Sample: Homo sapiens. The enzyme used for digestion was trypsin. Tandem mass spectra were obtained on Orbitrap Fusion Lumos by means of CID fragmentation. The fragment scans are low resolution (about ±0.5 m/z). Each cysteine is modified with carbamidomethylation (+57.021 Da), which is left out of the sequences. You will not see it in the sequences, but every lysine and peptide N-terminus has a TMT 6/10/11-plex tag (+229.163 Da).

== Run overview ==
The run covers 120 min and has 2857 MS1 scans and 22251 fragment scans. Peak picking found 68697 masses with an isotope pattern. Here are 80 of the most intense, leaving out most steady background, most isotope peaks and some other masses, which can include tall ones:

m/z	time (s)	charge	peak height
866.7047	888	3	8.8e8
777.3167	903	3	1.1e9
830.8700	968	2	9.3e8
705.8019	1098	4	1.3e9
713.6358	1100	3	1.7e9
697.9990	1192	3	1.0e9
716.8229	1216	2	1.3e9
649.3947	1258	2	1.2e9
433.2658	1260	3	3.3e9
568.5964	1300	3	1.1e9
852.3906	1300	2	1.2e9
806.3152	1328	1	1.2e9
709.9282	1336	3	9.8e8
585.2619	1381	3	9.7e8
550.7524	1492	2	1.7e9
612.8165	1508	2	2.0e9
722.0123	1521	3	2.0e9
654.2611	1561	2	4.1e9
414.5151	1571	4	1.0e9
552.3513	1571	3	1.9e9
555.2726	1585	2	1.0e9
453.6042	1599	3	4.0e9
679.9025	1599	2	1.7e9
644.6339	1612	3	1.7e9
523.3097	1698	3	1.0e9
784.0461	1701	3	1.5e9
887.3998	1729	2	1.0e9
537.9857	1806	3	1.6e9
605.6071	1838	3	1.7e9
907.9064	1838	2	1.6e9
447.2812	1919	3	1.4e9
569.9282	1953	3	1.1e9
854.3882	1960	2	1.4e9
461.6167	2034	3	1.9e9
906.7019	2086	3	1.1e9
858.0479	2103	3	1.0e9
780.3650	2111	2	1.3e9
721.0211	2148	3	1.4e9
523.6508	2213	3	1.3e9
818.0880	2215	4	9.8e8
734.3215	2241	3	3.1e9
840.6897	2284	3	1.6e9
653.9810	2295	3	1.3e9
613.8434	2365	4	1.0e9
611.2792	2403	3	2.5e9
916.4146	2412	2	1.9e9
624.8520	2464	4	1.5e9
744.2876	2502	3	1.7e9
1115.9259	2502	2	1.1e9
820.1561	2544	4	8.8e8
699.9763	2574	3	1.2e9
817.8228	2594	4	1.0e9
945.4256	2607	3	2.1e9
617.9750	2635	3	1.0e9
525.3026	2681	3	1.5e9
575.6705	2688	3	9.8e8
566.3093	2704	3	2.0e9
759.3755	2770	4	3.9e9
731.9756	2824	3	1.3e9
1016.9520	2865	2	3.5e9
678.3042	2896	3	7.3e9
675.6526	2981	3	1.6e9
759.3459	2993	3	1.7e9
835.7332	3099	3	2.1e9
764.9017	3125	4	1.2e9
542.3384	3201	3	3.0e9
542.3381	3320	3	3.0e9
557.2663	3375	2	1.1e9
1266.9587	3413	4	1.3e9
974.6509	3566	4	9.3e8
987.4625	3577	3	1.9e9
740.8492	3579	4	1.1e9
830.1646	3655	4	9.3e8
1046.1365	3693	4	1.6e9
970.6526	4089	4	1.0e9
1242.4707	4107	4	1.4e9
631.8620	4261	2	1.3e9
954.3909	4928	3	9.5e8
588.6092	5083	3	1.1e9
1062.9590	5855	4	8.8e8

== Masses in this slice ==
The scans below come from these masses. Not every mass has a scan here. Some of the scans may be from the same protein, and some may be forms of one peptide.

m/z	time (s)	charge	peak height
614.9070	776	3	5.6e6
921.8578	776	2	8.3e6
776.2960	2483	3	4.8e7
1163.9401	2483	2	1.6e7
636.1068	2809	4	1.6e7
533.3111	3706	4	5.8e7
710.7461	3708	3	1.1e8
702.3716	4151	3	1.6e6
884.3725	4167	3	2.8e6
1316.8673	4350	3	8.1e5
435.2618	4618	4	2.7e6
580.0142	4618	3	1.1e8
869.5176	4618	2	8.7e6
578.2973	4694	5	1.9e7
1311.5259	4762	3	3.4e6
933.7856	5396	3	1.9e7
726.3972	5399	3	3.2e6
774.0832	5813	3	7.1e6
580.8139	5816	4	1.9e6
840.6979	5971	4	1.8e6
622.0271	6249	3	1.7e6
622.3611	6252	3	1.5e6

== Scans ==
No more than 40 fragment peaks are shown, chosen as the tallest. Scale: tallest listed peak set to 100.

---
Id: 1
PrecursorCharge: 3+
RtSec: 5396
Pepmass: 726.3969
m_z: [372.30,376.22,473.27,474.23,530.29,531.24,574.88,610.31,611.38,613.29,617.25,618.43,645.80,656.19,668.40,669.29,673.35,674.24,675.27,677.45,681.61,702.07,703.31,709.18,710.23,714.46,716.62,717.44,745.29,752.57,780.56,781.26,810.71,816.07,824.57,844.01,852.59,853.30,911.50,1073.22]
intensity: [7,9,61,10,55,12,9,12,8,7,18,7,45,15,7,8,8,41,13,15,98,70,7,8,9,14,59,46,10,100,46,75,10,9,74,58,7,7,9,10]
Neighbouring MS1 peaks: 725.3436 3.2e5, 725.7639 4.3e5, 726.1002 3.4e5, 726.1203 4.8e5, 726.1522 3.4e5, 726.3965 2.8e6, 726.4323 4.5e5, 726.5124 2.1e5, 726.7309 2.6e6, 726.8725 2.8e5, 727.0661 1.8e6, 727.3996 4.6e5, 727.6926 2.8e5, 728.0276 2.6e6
What it could be:
- LAGAS[Phospho]PATVAAAAAAGSGPK (0.75)
- LAGASPAT[Phospho]VAAAAAAGSGPK (0.15)
The fragments leave the site open.
Fragment assignments (best match): 752.57 [b15++]; 681.61 [b13++]; 781.26 [b16++]; 824.57 [b17++]; 473.27 [y2+]; 716.62 [b14++]; 844.01 [b18-H2O++]; 530.29 [y3+]; 645.80 [b12++]; 674.24 [y5+]; 617.25 [y4+]; 677.45 [y14-H2O++]; 656.19 [y5-H2O+]; 675.27 [y5+ 13C]; 610.31 [b11++]; 531.24 [y3+ 13C]; 745.29 [y6+]; 474.23 [y2+ 13C]; 574.88 [b10++]; 376.22 [y1+]; 709.18 [b5+]; 618.43 [y4+ 13C]; 852.59 [b19-H3PO4++]

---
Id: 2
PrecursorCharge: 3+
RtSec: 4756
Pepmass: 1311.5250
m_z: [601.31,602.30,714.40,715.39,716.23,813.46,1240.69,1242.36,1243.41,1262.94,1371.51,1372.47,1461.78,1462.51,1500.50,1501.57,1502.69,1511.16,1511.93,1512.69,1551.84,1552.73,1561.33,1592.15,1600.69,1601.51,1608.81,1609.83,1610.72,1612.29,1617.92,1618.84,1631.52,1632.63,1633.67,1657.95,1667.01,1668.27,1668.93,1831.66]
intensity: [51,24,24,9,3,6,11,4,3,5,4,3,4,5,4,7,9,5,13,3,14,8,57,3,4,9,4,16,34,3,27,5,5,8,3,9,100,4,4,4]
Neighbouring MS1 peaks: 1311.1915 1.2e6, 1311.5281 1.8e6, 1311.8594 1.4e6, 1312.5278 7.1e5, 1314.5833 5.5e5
What it could be:
- EVEEDS[Phospho]EDEEMSEDEEDDSS[Phospho]GEEVVIPQK isolated at M+1 (0.35)
- EVEEDS[Phospho]EDEEMSEDEEDDS[Phospho]SGEEVVIPQK isolated at M+1 (0.30)
- EVEEDS[Phospho]EDEEMS[Phospho]EDEEDDSSGEEVVIPQK isolated at M+1 (0.20)
The fragments leave the site open.
Fragment assignments (best match): 601.31 [y3+]; 714.40 [y4+]; 602.30 [y3+ 13C]; 1609.83 [b25++]; 715.39 [y4+ 13C]; 1501.57 [b23-H2O++]; 813.46 [y5+]; 1511.16 [b24-H3PO4++]; 1631.52 [b11+]; 1608.81 [y25++]; 1500.50 [b10+]; 1371.51 [b9+]; 1461.78 [b23-H3PO4++]; 1242.36 [b8+]; 1243.41 [b8+ 13C]

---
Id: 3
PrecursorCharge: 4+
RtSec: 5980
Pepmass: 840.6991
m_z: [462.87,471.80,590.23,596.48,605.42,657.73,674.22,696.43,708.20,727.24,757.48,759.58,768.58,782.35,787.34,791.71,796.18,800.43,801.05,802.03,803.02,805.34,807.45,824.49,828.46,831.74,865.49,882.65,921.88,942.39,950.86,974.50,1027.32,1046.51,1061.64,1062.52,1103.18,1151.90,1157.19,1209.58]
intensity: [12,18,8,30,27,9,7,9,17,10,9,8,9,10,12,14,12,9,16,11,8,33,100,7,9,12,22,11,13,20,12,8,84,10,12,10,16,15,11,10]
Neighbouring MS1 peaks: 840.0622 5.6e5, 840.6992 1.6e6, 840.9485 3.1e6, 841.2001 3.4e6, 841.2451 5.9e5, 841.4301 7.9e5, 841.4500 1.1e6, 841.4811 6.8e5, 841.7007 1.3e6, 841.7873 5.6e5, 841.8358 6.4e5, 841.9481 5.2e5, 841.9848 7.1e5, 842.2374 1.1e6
What it could be:
- TGSDHTNPTS[Phospho]PLLVKPSDLLEENK (0.85)
Fragment assignments: 1027.32 [y14++]; 605.42 [b10-H3PO4++]; 865.49 [b14++ or y11++]; 942.39 [b7+]; 471.80 [b7++]; 1061.64 [y15-H3PO4++]; 796.18 [b18+++]; 727.24 [b5+]; 1209.58 [b10-H3PO4+ or y17++]; 800.43 [a6+]; 828.46 [b6+]; 590.23 [b4+]; 974.50 [y6+]; 759.58 [b12++]

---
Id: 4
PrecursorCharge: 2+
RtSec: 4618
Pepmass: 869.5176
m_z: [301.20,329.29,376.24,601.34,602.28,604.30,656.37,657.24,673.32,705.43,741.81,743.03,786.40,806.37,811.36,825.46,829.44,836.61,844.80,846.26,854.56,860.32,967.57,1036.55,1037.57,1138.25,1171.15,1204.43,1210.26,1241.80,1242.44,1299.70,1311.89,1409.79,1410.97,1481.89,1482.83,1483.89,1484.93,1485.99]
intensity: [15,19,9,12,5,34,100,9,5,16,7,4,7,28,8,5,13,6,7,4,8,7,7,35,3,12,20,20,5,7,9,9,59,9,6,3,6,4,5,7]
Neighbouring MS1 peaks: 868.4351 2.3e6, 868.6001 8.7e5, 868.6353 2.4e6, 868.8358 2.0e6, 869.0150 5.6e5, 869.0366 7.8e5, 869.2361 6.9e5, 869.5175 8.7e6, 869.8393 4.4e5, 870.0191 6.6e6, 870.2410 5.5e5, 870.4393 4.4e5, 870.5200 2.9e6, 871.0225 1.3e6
What it could be:
- VPAKLS[Phospho]PMK (0.99)
Fragment assignments: 656.37 [y8-H3PO4++]; 1311.89 [y8-H3PO4+]; 1036.55 [b6-H3PO4+]; 604.30 [y3+]; 329.29 [b1+]; 705.43 [y8++]; 301.20 [a1+]; 1409.79 [y8+]; 376.24 [y1+]; 854.56 [b4+]; 967.57 [b5+]; 1241.80 [y6+]; 786.40 [y5-H3PO4+]; 1410.97 [y8+ 13C]; 836.61 [b4-H2O+]; 673.32 [y4-H3PO4+]; 1037.57 [b6-H3PO4+ 13C]

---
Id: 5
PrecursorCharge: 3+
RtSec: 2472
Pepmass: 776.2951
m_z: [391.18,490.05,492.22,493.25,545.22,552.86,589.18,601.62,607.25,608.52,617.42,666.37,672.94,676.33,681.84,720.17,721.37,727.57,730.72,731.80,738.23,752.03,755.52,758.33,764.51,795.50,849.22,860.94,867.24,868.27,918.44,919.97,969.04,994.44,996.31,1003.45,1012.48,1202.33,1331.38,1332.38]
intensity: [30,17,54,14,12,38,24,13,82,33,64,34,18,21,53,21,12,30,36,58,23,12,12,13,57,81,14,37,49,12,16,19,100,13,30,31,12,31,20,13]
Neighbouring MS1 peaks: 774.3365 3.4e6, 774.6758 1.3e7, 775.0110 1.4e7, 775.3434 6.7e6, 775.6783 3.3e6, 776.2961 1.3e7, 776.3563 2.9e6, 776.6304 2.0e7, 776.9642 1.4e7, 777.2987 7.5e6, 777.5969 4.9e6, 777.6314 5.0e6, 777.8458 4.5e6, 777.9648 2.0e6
What it could be:
- M[Oxidation]LGEDS[Phospho]DEEEEMDTSER (0.99)
Fragment assignments: 969.04 [b14++]; 607.25 [y5+]; 795.50 [b11++]; 617.42 [b9-H3PO4++]; 492.22 [y4+]; 681.84 [b10-H3PO4++]; 867.24 [y7+]; 552.86 [b8-H3PO4++]; 860.94 [b12++]; 730.72 [b10++]; 666.37 [b9++]; 1202.33 [b8+]; 1003.45 [b15-H2O++]; 996.31 [y8+]; 391.18 [y3+]; 589.18 [y5-H2O+]; 738.23 [y6+]; 720.17 [y6-H2O+ or y12-H3PO4++]; 676.33 [b4+]; 1331.38 [b9+]; 919.97 [b14-H3PO4++]; 918.44 [b13++]; 493.25 [y4+ 13C]; 849.22 [y7-H2O+]; 1332.38 [b9+ 13C]; 601.62 [b8++]; 868.27 [y7+ 13C]; 1012.48 [b15++]

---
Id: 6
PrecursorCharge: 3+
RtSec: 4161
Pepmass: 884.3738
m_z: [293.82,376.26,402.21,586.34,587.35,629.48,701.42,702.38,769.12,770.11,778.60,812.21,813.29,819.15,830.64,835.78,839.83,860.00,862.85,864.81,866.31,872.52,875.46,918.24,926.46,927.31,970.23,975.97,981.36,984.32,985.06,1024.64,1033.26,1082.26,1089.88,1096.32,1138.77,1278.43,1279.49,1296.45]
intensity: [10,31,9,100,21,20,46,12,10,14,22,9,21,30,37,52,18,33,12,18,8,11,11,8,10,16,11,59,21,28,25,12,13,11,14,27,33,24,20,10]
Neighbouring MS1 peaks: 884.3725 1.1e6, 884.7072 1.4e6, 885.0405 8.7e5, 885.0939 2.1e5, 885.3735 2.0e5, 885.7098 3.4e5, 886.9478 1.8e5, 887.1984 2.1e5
What it could be:
- GDPDS[Phospho]EADSIDS[Phospho]DQEDPLK (0.85)
- GDPDS[Phospho]EADS[Phospho]IDSDQEDPLK (0.15)
The fragments leave the site open.
Fragment assignments (best match): 586.34 [y3+]; 975.97 [b15++]; 835.78 [y12++]; 701.42 [y4+]; 830.64 [y5+]; 1138.77 [b18++]; 376.26 [y1+]; 984.32 [b16-H3PO4++]; 1096.32 [b8+]; 778.60 [y11++]; 587.35 [y3+ 13C]; 981.36 [b7+]; 629.48 [y9-H3PO4++]; 1089.88 [b18-H3PO4++]; 1033.26 [b16++ or b17-H3PO4++]; 702.38 [y4+ 13C]; 1082.26 [b17++]; 293.82 [y3++]; 1296.45 [b10+]; 402.21 [b2+]

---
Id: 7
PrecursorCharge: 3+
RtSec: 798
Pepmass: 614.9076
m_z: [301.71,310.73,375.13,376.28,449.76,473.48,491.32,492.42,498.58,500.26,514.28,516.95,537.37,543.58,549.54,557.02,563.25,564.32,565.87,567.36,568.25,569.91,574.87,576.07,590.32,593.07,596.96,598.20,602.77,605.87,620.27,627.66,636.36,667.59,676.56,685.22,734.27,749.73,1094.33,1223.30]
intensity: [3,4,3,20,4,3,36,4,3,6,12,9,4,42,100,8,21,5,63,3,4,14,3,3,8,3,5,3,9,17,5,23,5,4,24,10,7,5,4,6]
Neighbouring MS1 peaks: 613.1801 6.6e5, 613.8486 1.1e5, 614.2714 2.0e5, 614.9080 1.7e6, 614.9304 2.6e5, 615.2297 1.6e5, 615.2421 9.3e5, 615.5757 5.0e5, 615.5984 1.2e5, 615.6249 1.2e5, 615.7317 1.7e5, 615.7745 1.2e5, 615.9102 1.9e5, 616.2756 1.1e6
What it could be:
- QGDDS[Phospho]S[Phospho]DEEDK (0.90)
Fragment assignments: 491.32 [y2+]; 676.56 [b9++]; 627.66 [b9-H3PO4++]; 563.25 [b8-H3PO4++]; 376.28 [y1+]; 685.22 [b10-H3PO4++]; 1223.30 [b8+]; 620.27 [y3+]; 310.73 [y3++]; 492.42 [y2+ 13C]; 1094.33 [b7+]; 375.13 [y4++]; 498.58 [b7-H3PO4++]

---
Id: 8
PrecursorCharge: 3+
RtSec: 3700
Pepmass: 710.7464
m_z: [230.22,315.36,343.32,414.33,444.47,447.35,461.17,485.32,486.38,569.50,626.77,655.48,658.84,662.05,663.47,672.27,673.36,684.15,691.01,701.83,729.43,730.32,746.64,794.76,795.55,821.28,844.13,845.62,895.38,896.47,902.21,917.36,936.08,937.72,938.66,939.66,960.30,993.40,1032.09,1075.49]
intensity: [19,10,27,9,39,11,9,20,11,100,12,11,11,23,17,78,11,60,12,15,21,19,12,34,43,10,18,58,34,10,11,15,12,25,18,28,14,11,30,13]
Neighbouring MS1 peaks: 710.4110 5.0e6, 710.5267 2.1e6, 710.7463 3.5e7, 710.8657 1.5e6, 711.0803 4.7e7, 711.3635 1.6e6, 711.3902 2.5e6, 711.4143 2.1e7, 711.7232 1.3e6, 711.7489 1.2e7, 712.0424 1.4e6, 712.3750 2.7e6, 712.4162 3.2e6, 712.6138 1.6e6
What it could be:
- ITPPAAKPGS[Phospho]PQAK (0.99)
Fragment assignments: 569.50 [b7++]; 672.27 [y4+]; 845.62 [y13-H3PO4++]; 795.55 [y11++]; 444.47 [b2+]; 343.32 [b1+]; 729.43 [b11-H3PO4++]; 844.13 [y12++]; 447.35 [y2+]; 993.40 [y7+]; 655.48 [y4-NH3+]; 673.36 [y4+ 13C]; 315.36 [a1+]

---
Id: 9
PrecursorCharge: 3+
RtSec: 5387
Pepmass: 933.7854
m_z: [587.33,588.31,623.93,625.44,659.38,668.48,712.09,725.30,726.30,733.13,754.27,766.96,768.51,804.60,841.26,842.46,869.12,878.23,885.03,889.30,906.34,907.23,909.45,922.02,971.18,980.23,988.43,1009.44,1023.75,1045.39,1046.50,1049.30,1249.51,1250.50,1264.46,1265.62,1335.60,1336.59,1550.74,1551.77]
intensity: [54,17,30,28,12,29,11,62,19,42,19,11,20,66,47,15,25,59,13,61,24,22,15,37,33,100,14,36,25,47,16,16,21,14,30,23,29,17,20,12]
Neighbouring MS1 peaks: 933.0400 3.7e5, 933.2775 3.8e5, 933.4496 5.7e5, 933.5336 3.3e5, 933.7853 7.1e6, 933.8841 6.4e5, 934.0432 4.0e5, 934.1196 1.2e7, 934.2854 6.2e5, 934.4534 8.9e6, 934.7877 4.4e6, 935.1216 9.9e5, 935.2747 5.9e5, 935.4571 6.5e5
What it could be:
- PTGTFSSGGGSVASQGFGFSS[Phospho]PNK (0.90)
Fragment assignments: 980.23 [b19++]; 804.60 [b16++]; 878.23 [b17++]; 587.33 [y3+]; 1045.39 [y7+]; 841.26 [y5+]; 733.13 [b5+ or y11++]; 1264.46 [b12+]; 623.93 [b12-H2O++]; 1335.60 [b13+]; 668.48 [b13++]; 625.44 [y9++]; 1023.75 [b20++]; 906.34 [b18++]; 1265.62 [b12+ 13C]; 1249.51 [y9+]; 768.51 [y12++]; 1550.74 [b15+]; 754.27 [y4+]; 1336.59 [b13+ 13C]; 588.31 [y3+ 13C]; 1046.50 [y7+ 13C]; 909.45 [y16-H2O++]; 988.43 [y6+]; 1250.50 [y9+ 13C]; 659.38 [b13-H2O++]; 1551.77 [b15+ 13C]; 766.96 [b15-H2O++]; 712.09 [b14++]

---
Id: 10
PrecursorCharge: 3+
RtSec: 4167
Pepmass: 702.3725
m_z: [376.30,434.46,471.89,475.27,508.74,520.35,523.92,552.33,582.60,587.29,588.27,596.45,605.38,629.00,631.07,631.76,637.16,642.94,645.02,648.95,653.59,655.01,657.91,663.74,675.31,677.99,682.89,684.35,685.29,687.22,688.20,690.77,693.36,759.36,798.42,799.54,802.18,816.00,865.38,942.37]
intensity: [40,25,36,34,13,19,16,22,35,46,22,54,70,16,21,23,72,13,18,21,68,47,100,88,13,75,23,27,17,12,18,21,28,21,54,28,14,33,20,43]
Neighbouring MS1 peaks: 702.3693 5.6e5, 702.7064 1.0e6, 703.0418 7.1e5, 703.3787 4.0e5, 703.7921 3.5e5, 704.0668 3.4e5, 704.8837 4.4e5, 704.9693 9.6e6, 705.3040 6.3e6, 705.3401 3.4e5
Against scan 3, the neutral mass is about 1254.67 Da lighter. The peaks in common include that scan's b7+, b7++ and b12++.
What it could be:
- TGSDHTNPTS[Phospho]PLLVK (0.95)
Fragment assignments: 605.38 [b10-H3PO4++]; 798.42 [y5+]; 942.37 [b7+]; 376.30 [y1+]; 471.89 [b7++]; 582.60 [y8++]; 475.27 [y2+ or b3+]; 816.00 [y12++ or b13++]; 799.54 [y5+ 13C]; 684.35 [y4-NH3+]; 434.46 [y6-H3PO4++]; 759.36 [b12++]; 865.38 [b14++]; 520.35 [b8++]

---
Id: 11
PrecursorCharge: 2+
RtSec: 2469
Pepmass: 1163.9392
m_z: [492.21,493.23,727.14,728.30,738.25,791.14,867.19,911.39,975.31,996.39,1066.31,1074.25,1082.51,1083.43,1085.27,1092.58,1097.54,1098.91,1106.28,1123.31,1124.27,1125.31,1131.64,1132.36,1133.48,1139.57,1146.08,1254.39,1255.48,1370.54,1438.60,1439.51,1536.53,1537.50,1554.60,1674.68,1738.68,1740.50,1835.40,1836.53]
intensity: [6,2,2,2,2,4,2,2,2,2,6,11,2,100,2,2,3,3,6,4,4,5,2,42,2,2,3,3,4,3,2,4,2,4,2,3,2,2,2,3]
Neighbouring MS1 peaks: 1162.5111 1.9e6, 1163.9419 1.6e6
Same neutral mass as scan 5, at another charge and at about the same time. Shared peaks include scan 5's y4+, y6+, y7+ and y8+.
What it could be:
- M[Oxidation]LGEDS[Phospho]DEEEEMDTSER (0.90)
Fragment assignments: 492.21 [y4+]; 1125.31 [y9+]; 791.14 [b5+]; 1254.39 [y10+]; 1438.60 [y12-H3PO4+]; 996.39 [y8+]; 975.31 [b7-H3PO4+]; 867.19 [y7+]; 738.25 [y6+]; 493.23 [y4+ 13C]

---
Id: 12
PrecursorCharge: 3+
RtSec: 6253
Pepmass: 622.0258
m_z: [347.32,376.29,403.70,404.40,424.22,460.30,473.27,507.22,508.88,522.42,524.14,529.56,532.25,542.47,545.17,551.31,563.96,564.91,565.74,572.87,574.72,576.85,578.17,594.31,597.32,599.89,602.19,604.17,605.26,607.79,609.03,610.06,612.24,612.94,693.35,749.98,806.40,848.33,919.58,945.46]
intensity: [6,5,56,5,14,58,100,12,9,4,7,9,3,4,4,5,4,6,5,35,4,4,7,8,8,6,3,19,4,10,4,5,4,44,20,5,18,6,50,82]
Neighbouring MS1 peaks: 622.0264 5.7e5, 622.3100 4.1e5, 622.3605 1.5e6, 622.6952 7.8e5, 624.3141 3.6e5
What it could be:
- VPPAVIIPPAAPLS[Phospho]GR (0.90)
Fragment assignments: 473.27 [y9++]; 945.46 [y9+]; 460.30 [b7++]; 403.70 [b6++]; 919.58 [b7+]; 693.35 [b5+]; 806.40 [b6+]; 424.22 [y9-H3PO4++]; 508.88 [b8++]; 529.56 [y10++]; 594.31 [b4+]; 848.33 [y8+]

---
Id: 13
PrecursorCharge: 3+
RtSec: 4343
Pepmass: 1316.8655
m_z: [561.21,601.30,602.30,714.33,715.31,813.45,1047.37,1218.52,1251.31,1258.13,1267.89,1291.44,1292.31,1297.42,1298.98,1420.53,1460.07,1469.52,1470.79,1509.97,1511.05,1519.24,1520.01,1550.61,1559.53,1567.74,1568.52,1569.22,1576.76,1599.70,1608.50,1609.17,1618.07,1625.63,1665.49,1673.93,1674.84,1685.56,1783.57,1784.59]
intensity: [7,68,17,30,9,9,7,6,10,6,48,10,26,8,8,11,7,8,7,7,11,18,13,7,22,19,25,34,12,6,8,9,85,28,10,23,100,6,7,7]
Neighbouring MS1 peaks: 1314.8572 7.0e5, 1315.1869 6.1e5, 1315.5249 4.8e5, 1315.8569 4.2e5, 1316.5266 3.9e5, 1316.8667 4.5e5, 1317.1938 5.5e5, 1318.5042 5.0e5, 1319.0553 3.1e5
What it could be:
- EVEEDSEDEEM[Oxidation]SEDEEDDS[Phospho]S[Phospho]GEEVVIPQK isolated at M+1 (0.35)
- EVEEDSEDEEM[Oxidation]S[Phospho]EDEEDDSS[Phospho]GEEVVIPQK isolated at M+1 (0.25)
- EVEEDSEDEEM[Oxidation]S[Phospho]EDEEDDS[Phospho]SGEEVVIPQK isolated at M+1 (0.25)
The fragments leave the site open.
Fragment assignments (best match): 601.30 [y3+]; 714.33 [y4+]; 1673.93 [b26++ or b27-H3PO4++]; 1567.74 [y25-H3PO4++ or b24++]; 1519.24 [b24-H3PO4++]; 602.30 [y3+ 13C]; 1420.53 [b10+]; 1665.49 [b26-H2O++ or b26-NH3++]; 1291.44 [b9+]; 715.31 [y4+ 13C]; 813.45 [y5+]; 1608.50 [b25-H2O++]; 1469.52 [b23-H3PO4++]; 1784.59 [b13+ 13C]; 1047.37 [b7+]; 1783.57 [b13+]

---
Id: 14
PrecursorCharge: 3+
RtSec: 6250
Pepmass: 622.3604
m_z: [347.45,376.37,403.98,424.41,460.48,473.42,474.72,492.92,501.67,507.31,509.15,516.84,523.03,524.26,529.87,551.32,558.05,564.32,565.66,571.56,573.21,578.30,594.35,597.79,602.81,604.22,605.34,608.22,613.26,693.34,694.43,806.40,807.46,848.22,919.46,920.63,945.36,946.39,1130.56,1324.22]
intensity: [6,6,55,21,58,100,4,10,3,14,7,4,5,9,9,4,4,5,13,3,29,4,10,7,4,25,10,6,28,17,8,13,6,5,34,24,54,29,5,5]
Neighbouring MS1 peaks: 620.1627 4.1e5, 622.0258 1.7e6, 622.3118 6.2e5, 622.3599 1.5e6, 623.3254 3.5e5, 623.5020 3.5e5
What it could be:
- VPPAVIIPPAAPLS[Phospho]GR isolated at M+1 (0.90)
Fragment assignments: 473.42 [y9++]; 460.48 [b7++]; 403.98 [b6++]; 945.36 [y9+]; 919.46 [b7+]; 946.39 [y9+ 13C]; 920.63 [b7+ 13C]; 424.41 [y9-H3PO4++ or y8++]; 693.34 [b5+]; 806.40 [b6+]; 594.35 [b4+]; 529.87 [y10++]; 694.43 [b5+ 13C]; 807.46 [b6+ 13C]; 848.22 [y8+]

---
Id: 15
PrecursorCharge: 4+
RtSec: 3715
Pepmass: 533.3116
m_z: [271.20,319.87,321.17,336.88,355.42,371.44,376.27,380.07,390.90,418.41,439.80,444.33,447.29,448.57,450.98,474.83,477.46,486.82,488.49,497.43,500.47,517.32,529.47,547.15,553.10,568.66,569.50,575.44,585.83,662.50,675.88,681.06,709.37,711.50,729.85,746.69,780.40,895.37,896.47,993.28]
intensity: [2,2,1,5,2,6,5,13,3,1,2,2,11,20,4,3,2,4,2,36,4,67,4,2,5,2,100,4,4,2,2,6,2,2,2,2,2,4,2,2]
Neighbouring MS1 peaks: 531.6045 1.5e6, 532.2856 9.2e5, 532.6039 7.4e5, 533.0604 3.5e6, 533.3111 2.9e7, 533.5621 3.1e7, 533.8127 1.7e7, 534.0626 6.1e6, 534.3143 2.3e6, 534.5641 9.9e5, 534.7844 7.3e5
The same neutral mass as scan 8, at another charge and at about the same time. The peaks in common include scan 8's b2+, b7++ and y2+.
What it could be:
- ITPPAAKPGS[Phospho]PQAK (0.99)
Fragment assignments: 569.50 [b7++]; 497.43 [y7++]; 448.57 [y7-H3PO4++ or y6++]; 447.29 [y2+]; 371.44 [y5-H3PO4++]; 681.06 [b10-H3PO4++]; 376.27 [y1+]; 336.88 [y4++]; 575.44 [y3+]; 474.83 [y9+++]; 444.33 [b2+]; 662.50 [y9-H3PO4++]

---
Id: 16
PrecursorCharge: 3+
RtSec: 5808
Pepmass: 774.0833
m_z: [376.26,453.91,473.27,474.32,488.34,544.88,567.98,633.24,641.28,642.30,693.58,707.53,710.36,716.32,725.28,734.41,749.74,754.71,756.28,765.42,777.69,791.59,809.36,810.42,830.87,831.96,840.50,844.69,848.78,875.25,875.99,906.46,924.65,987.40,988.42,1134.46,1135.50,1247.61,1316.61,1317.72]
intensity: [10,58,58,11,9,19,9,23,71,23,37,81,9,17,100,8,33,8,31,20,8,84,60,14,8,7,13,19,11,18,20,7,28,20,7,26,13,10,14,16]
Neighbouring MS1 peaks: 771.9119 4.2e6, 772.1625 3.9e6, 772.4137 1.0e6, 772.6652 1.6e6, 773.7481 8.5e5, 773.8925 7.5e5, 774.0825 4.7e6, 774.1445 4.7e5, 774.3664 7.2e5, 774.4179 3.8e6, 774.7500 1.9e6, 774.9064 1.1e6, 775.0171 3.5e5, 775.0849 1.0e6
What it could be:
- QSSTPGSLFLS[Phospho]PPAPAPK (0.99)
Fragment assignments: 791.59 [b14-H3PO4++]; 707.53 [b11++ or b12-H3PO4++]; 641.28 [y4+]; 809.36 [y6+]; 453.91 [y7++]; 473.27 [y2+]; 756.28 [b12++]; 924.65 [b16++]; 1134.46 [b9+]; 633.24 [b4+]; 642.30 [y4+ 13C]; 987.40 [b8+]; 844.69 [y14++]; 544.88 [y9-H3PO4++]; 875.25 [b16-H3PO4++]; 810.42 [y6+ 13C]; 1316.61 [b11-H3PO4+ or y10-NH3+]; 840.50 [b14++]; 1135.50 [b9+ 13C]; 474.32 [y2+ 13C]; 376.26 [y1+]; 1247.61 [b10+]; 488.34 [y8-H3PO4++]; 567.98 [b9++]; 988.42 [b8+ 13C]; 906.46 [y7+]

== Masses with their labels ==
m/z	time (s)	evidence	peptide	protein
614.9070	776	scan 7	QGDDS[Phospho]S[Phospho]DEEDK	STX4
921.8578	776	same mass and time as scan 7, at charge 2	QGDDS[Phospho]S[Phospho]DEEDK	STX4
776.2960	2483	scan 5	M[Oxidation]LGEDS[Phospho]DEEEEMDTSER	SLC4A1AP
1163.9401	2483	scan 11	M[Oxidation]LGEDS[Phospho]DEEEEMDTSER	SLC4A1AP
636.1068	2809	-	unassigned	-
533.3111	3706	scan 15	ITPPAAKPGS[Phospho]PQAK	NUP214
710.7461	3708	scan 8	ITPPAAKPGS[Phospho]PQAK	NUP214
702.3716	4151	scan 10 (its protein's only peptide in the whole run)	TGSDHTNPTS[Phospho]PLLVK	REPS1 (rests on one peptide)
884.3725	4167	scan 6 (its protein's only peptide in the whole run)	GDPDS[Phospho]EADSIDS[Phospho]DQEDPLK (site uncertain)	KANSL2 (rests on one peptide)
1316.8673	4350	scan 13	EVEEDSEDEEM[Oxidation]SEDEEDDS[Phospho]S[Phospho]GEEVVIPQK isolated at M+1 (site uncertain)	NCL
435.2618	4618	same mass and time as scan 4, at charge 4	VPAKLS[Phospho]PMK	NUP214
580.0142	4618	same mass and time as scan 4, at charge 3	VPAKLS[Phospho]PMK	NUP214
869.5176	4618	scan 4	VPAKLS[Phospho]PMK	NUP214
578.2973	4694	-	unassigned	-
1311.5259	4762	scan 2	EVEEDS[Phospho]EDEEMSEDEEDDSS[Phospho]GEEVVIPQK isolated at M+1 (site uncertain)	NCL
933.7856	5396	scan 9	PTGTFSSGGGSVASQGFGFSS[Phospho]PNK	NUP214
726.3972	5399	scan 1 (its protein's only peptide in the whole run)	LAGAS[Phospho]PATVAAAAAAGSGPK (site uncertain)	FLII (rests on one peptide)
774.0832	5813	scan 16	QSSTPGSLFLS[Phospho]PPAPAPK	WNK1
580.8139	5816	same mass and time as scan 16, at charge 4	QSSTPGSLFLS[Phospho]PPAPAPK	WNK1
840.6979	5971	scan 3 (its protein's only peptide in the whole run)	TGSDHTNPTS[Phospho]PLLVKPSDLLEENK	REPS1 (rests on one peptide)
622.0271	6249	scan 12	VPPAVIIPPAAPLS[Phospho]GR	WNK1
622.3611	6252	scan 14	VPPAVIIPPAAPLS[Phospho]GR isolated at M+1	WNK1

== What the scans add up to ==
- Scans 3 and 10: 2 peptides of RalBP1-associated Eps domain-containing protein 1 (REPS1, Q96D71). These scans cover residues 473-496 of its 796 residues.
- Scans 4, 8, 9 and 15: 3 peptides of Nuclear pore complex protein Nup214 (NUP214, P35658). These scans cover residues 669-682, 935-943 and 1943-1966 of its 2090 residues.
- Scans 12, 14 and 16: 2 peptides of Serine/threonine-protein kinase WNK1 (WNK1, Q9H4A3). These scans cover residues 9-26 and 2108-2123 of its 2382 residues.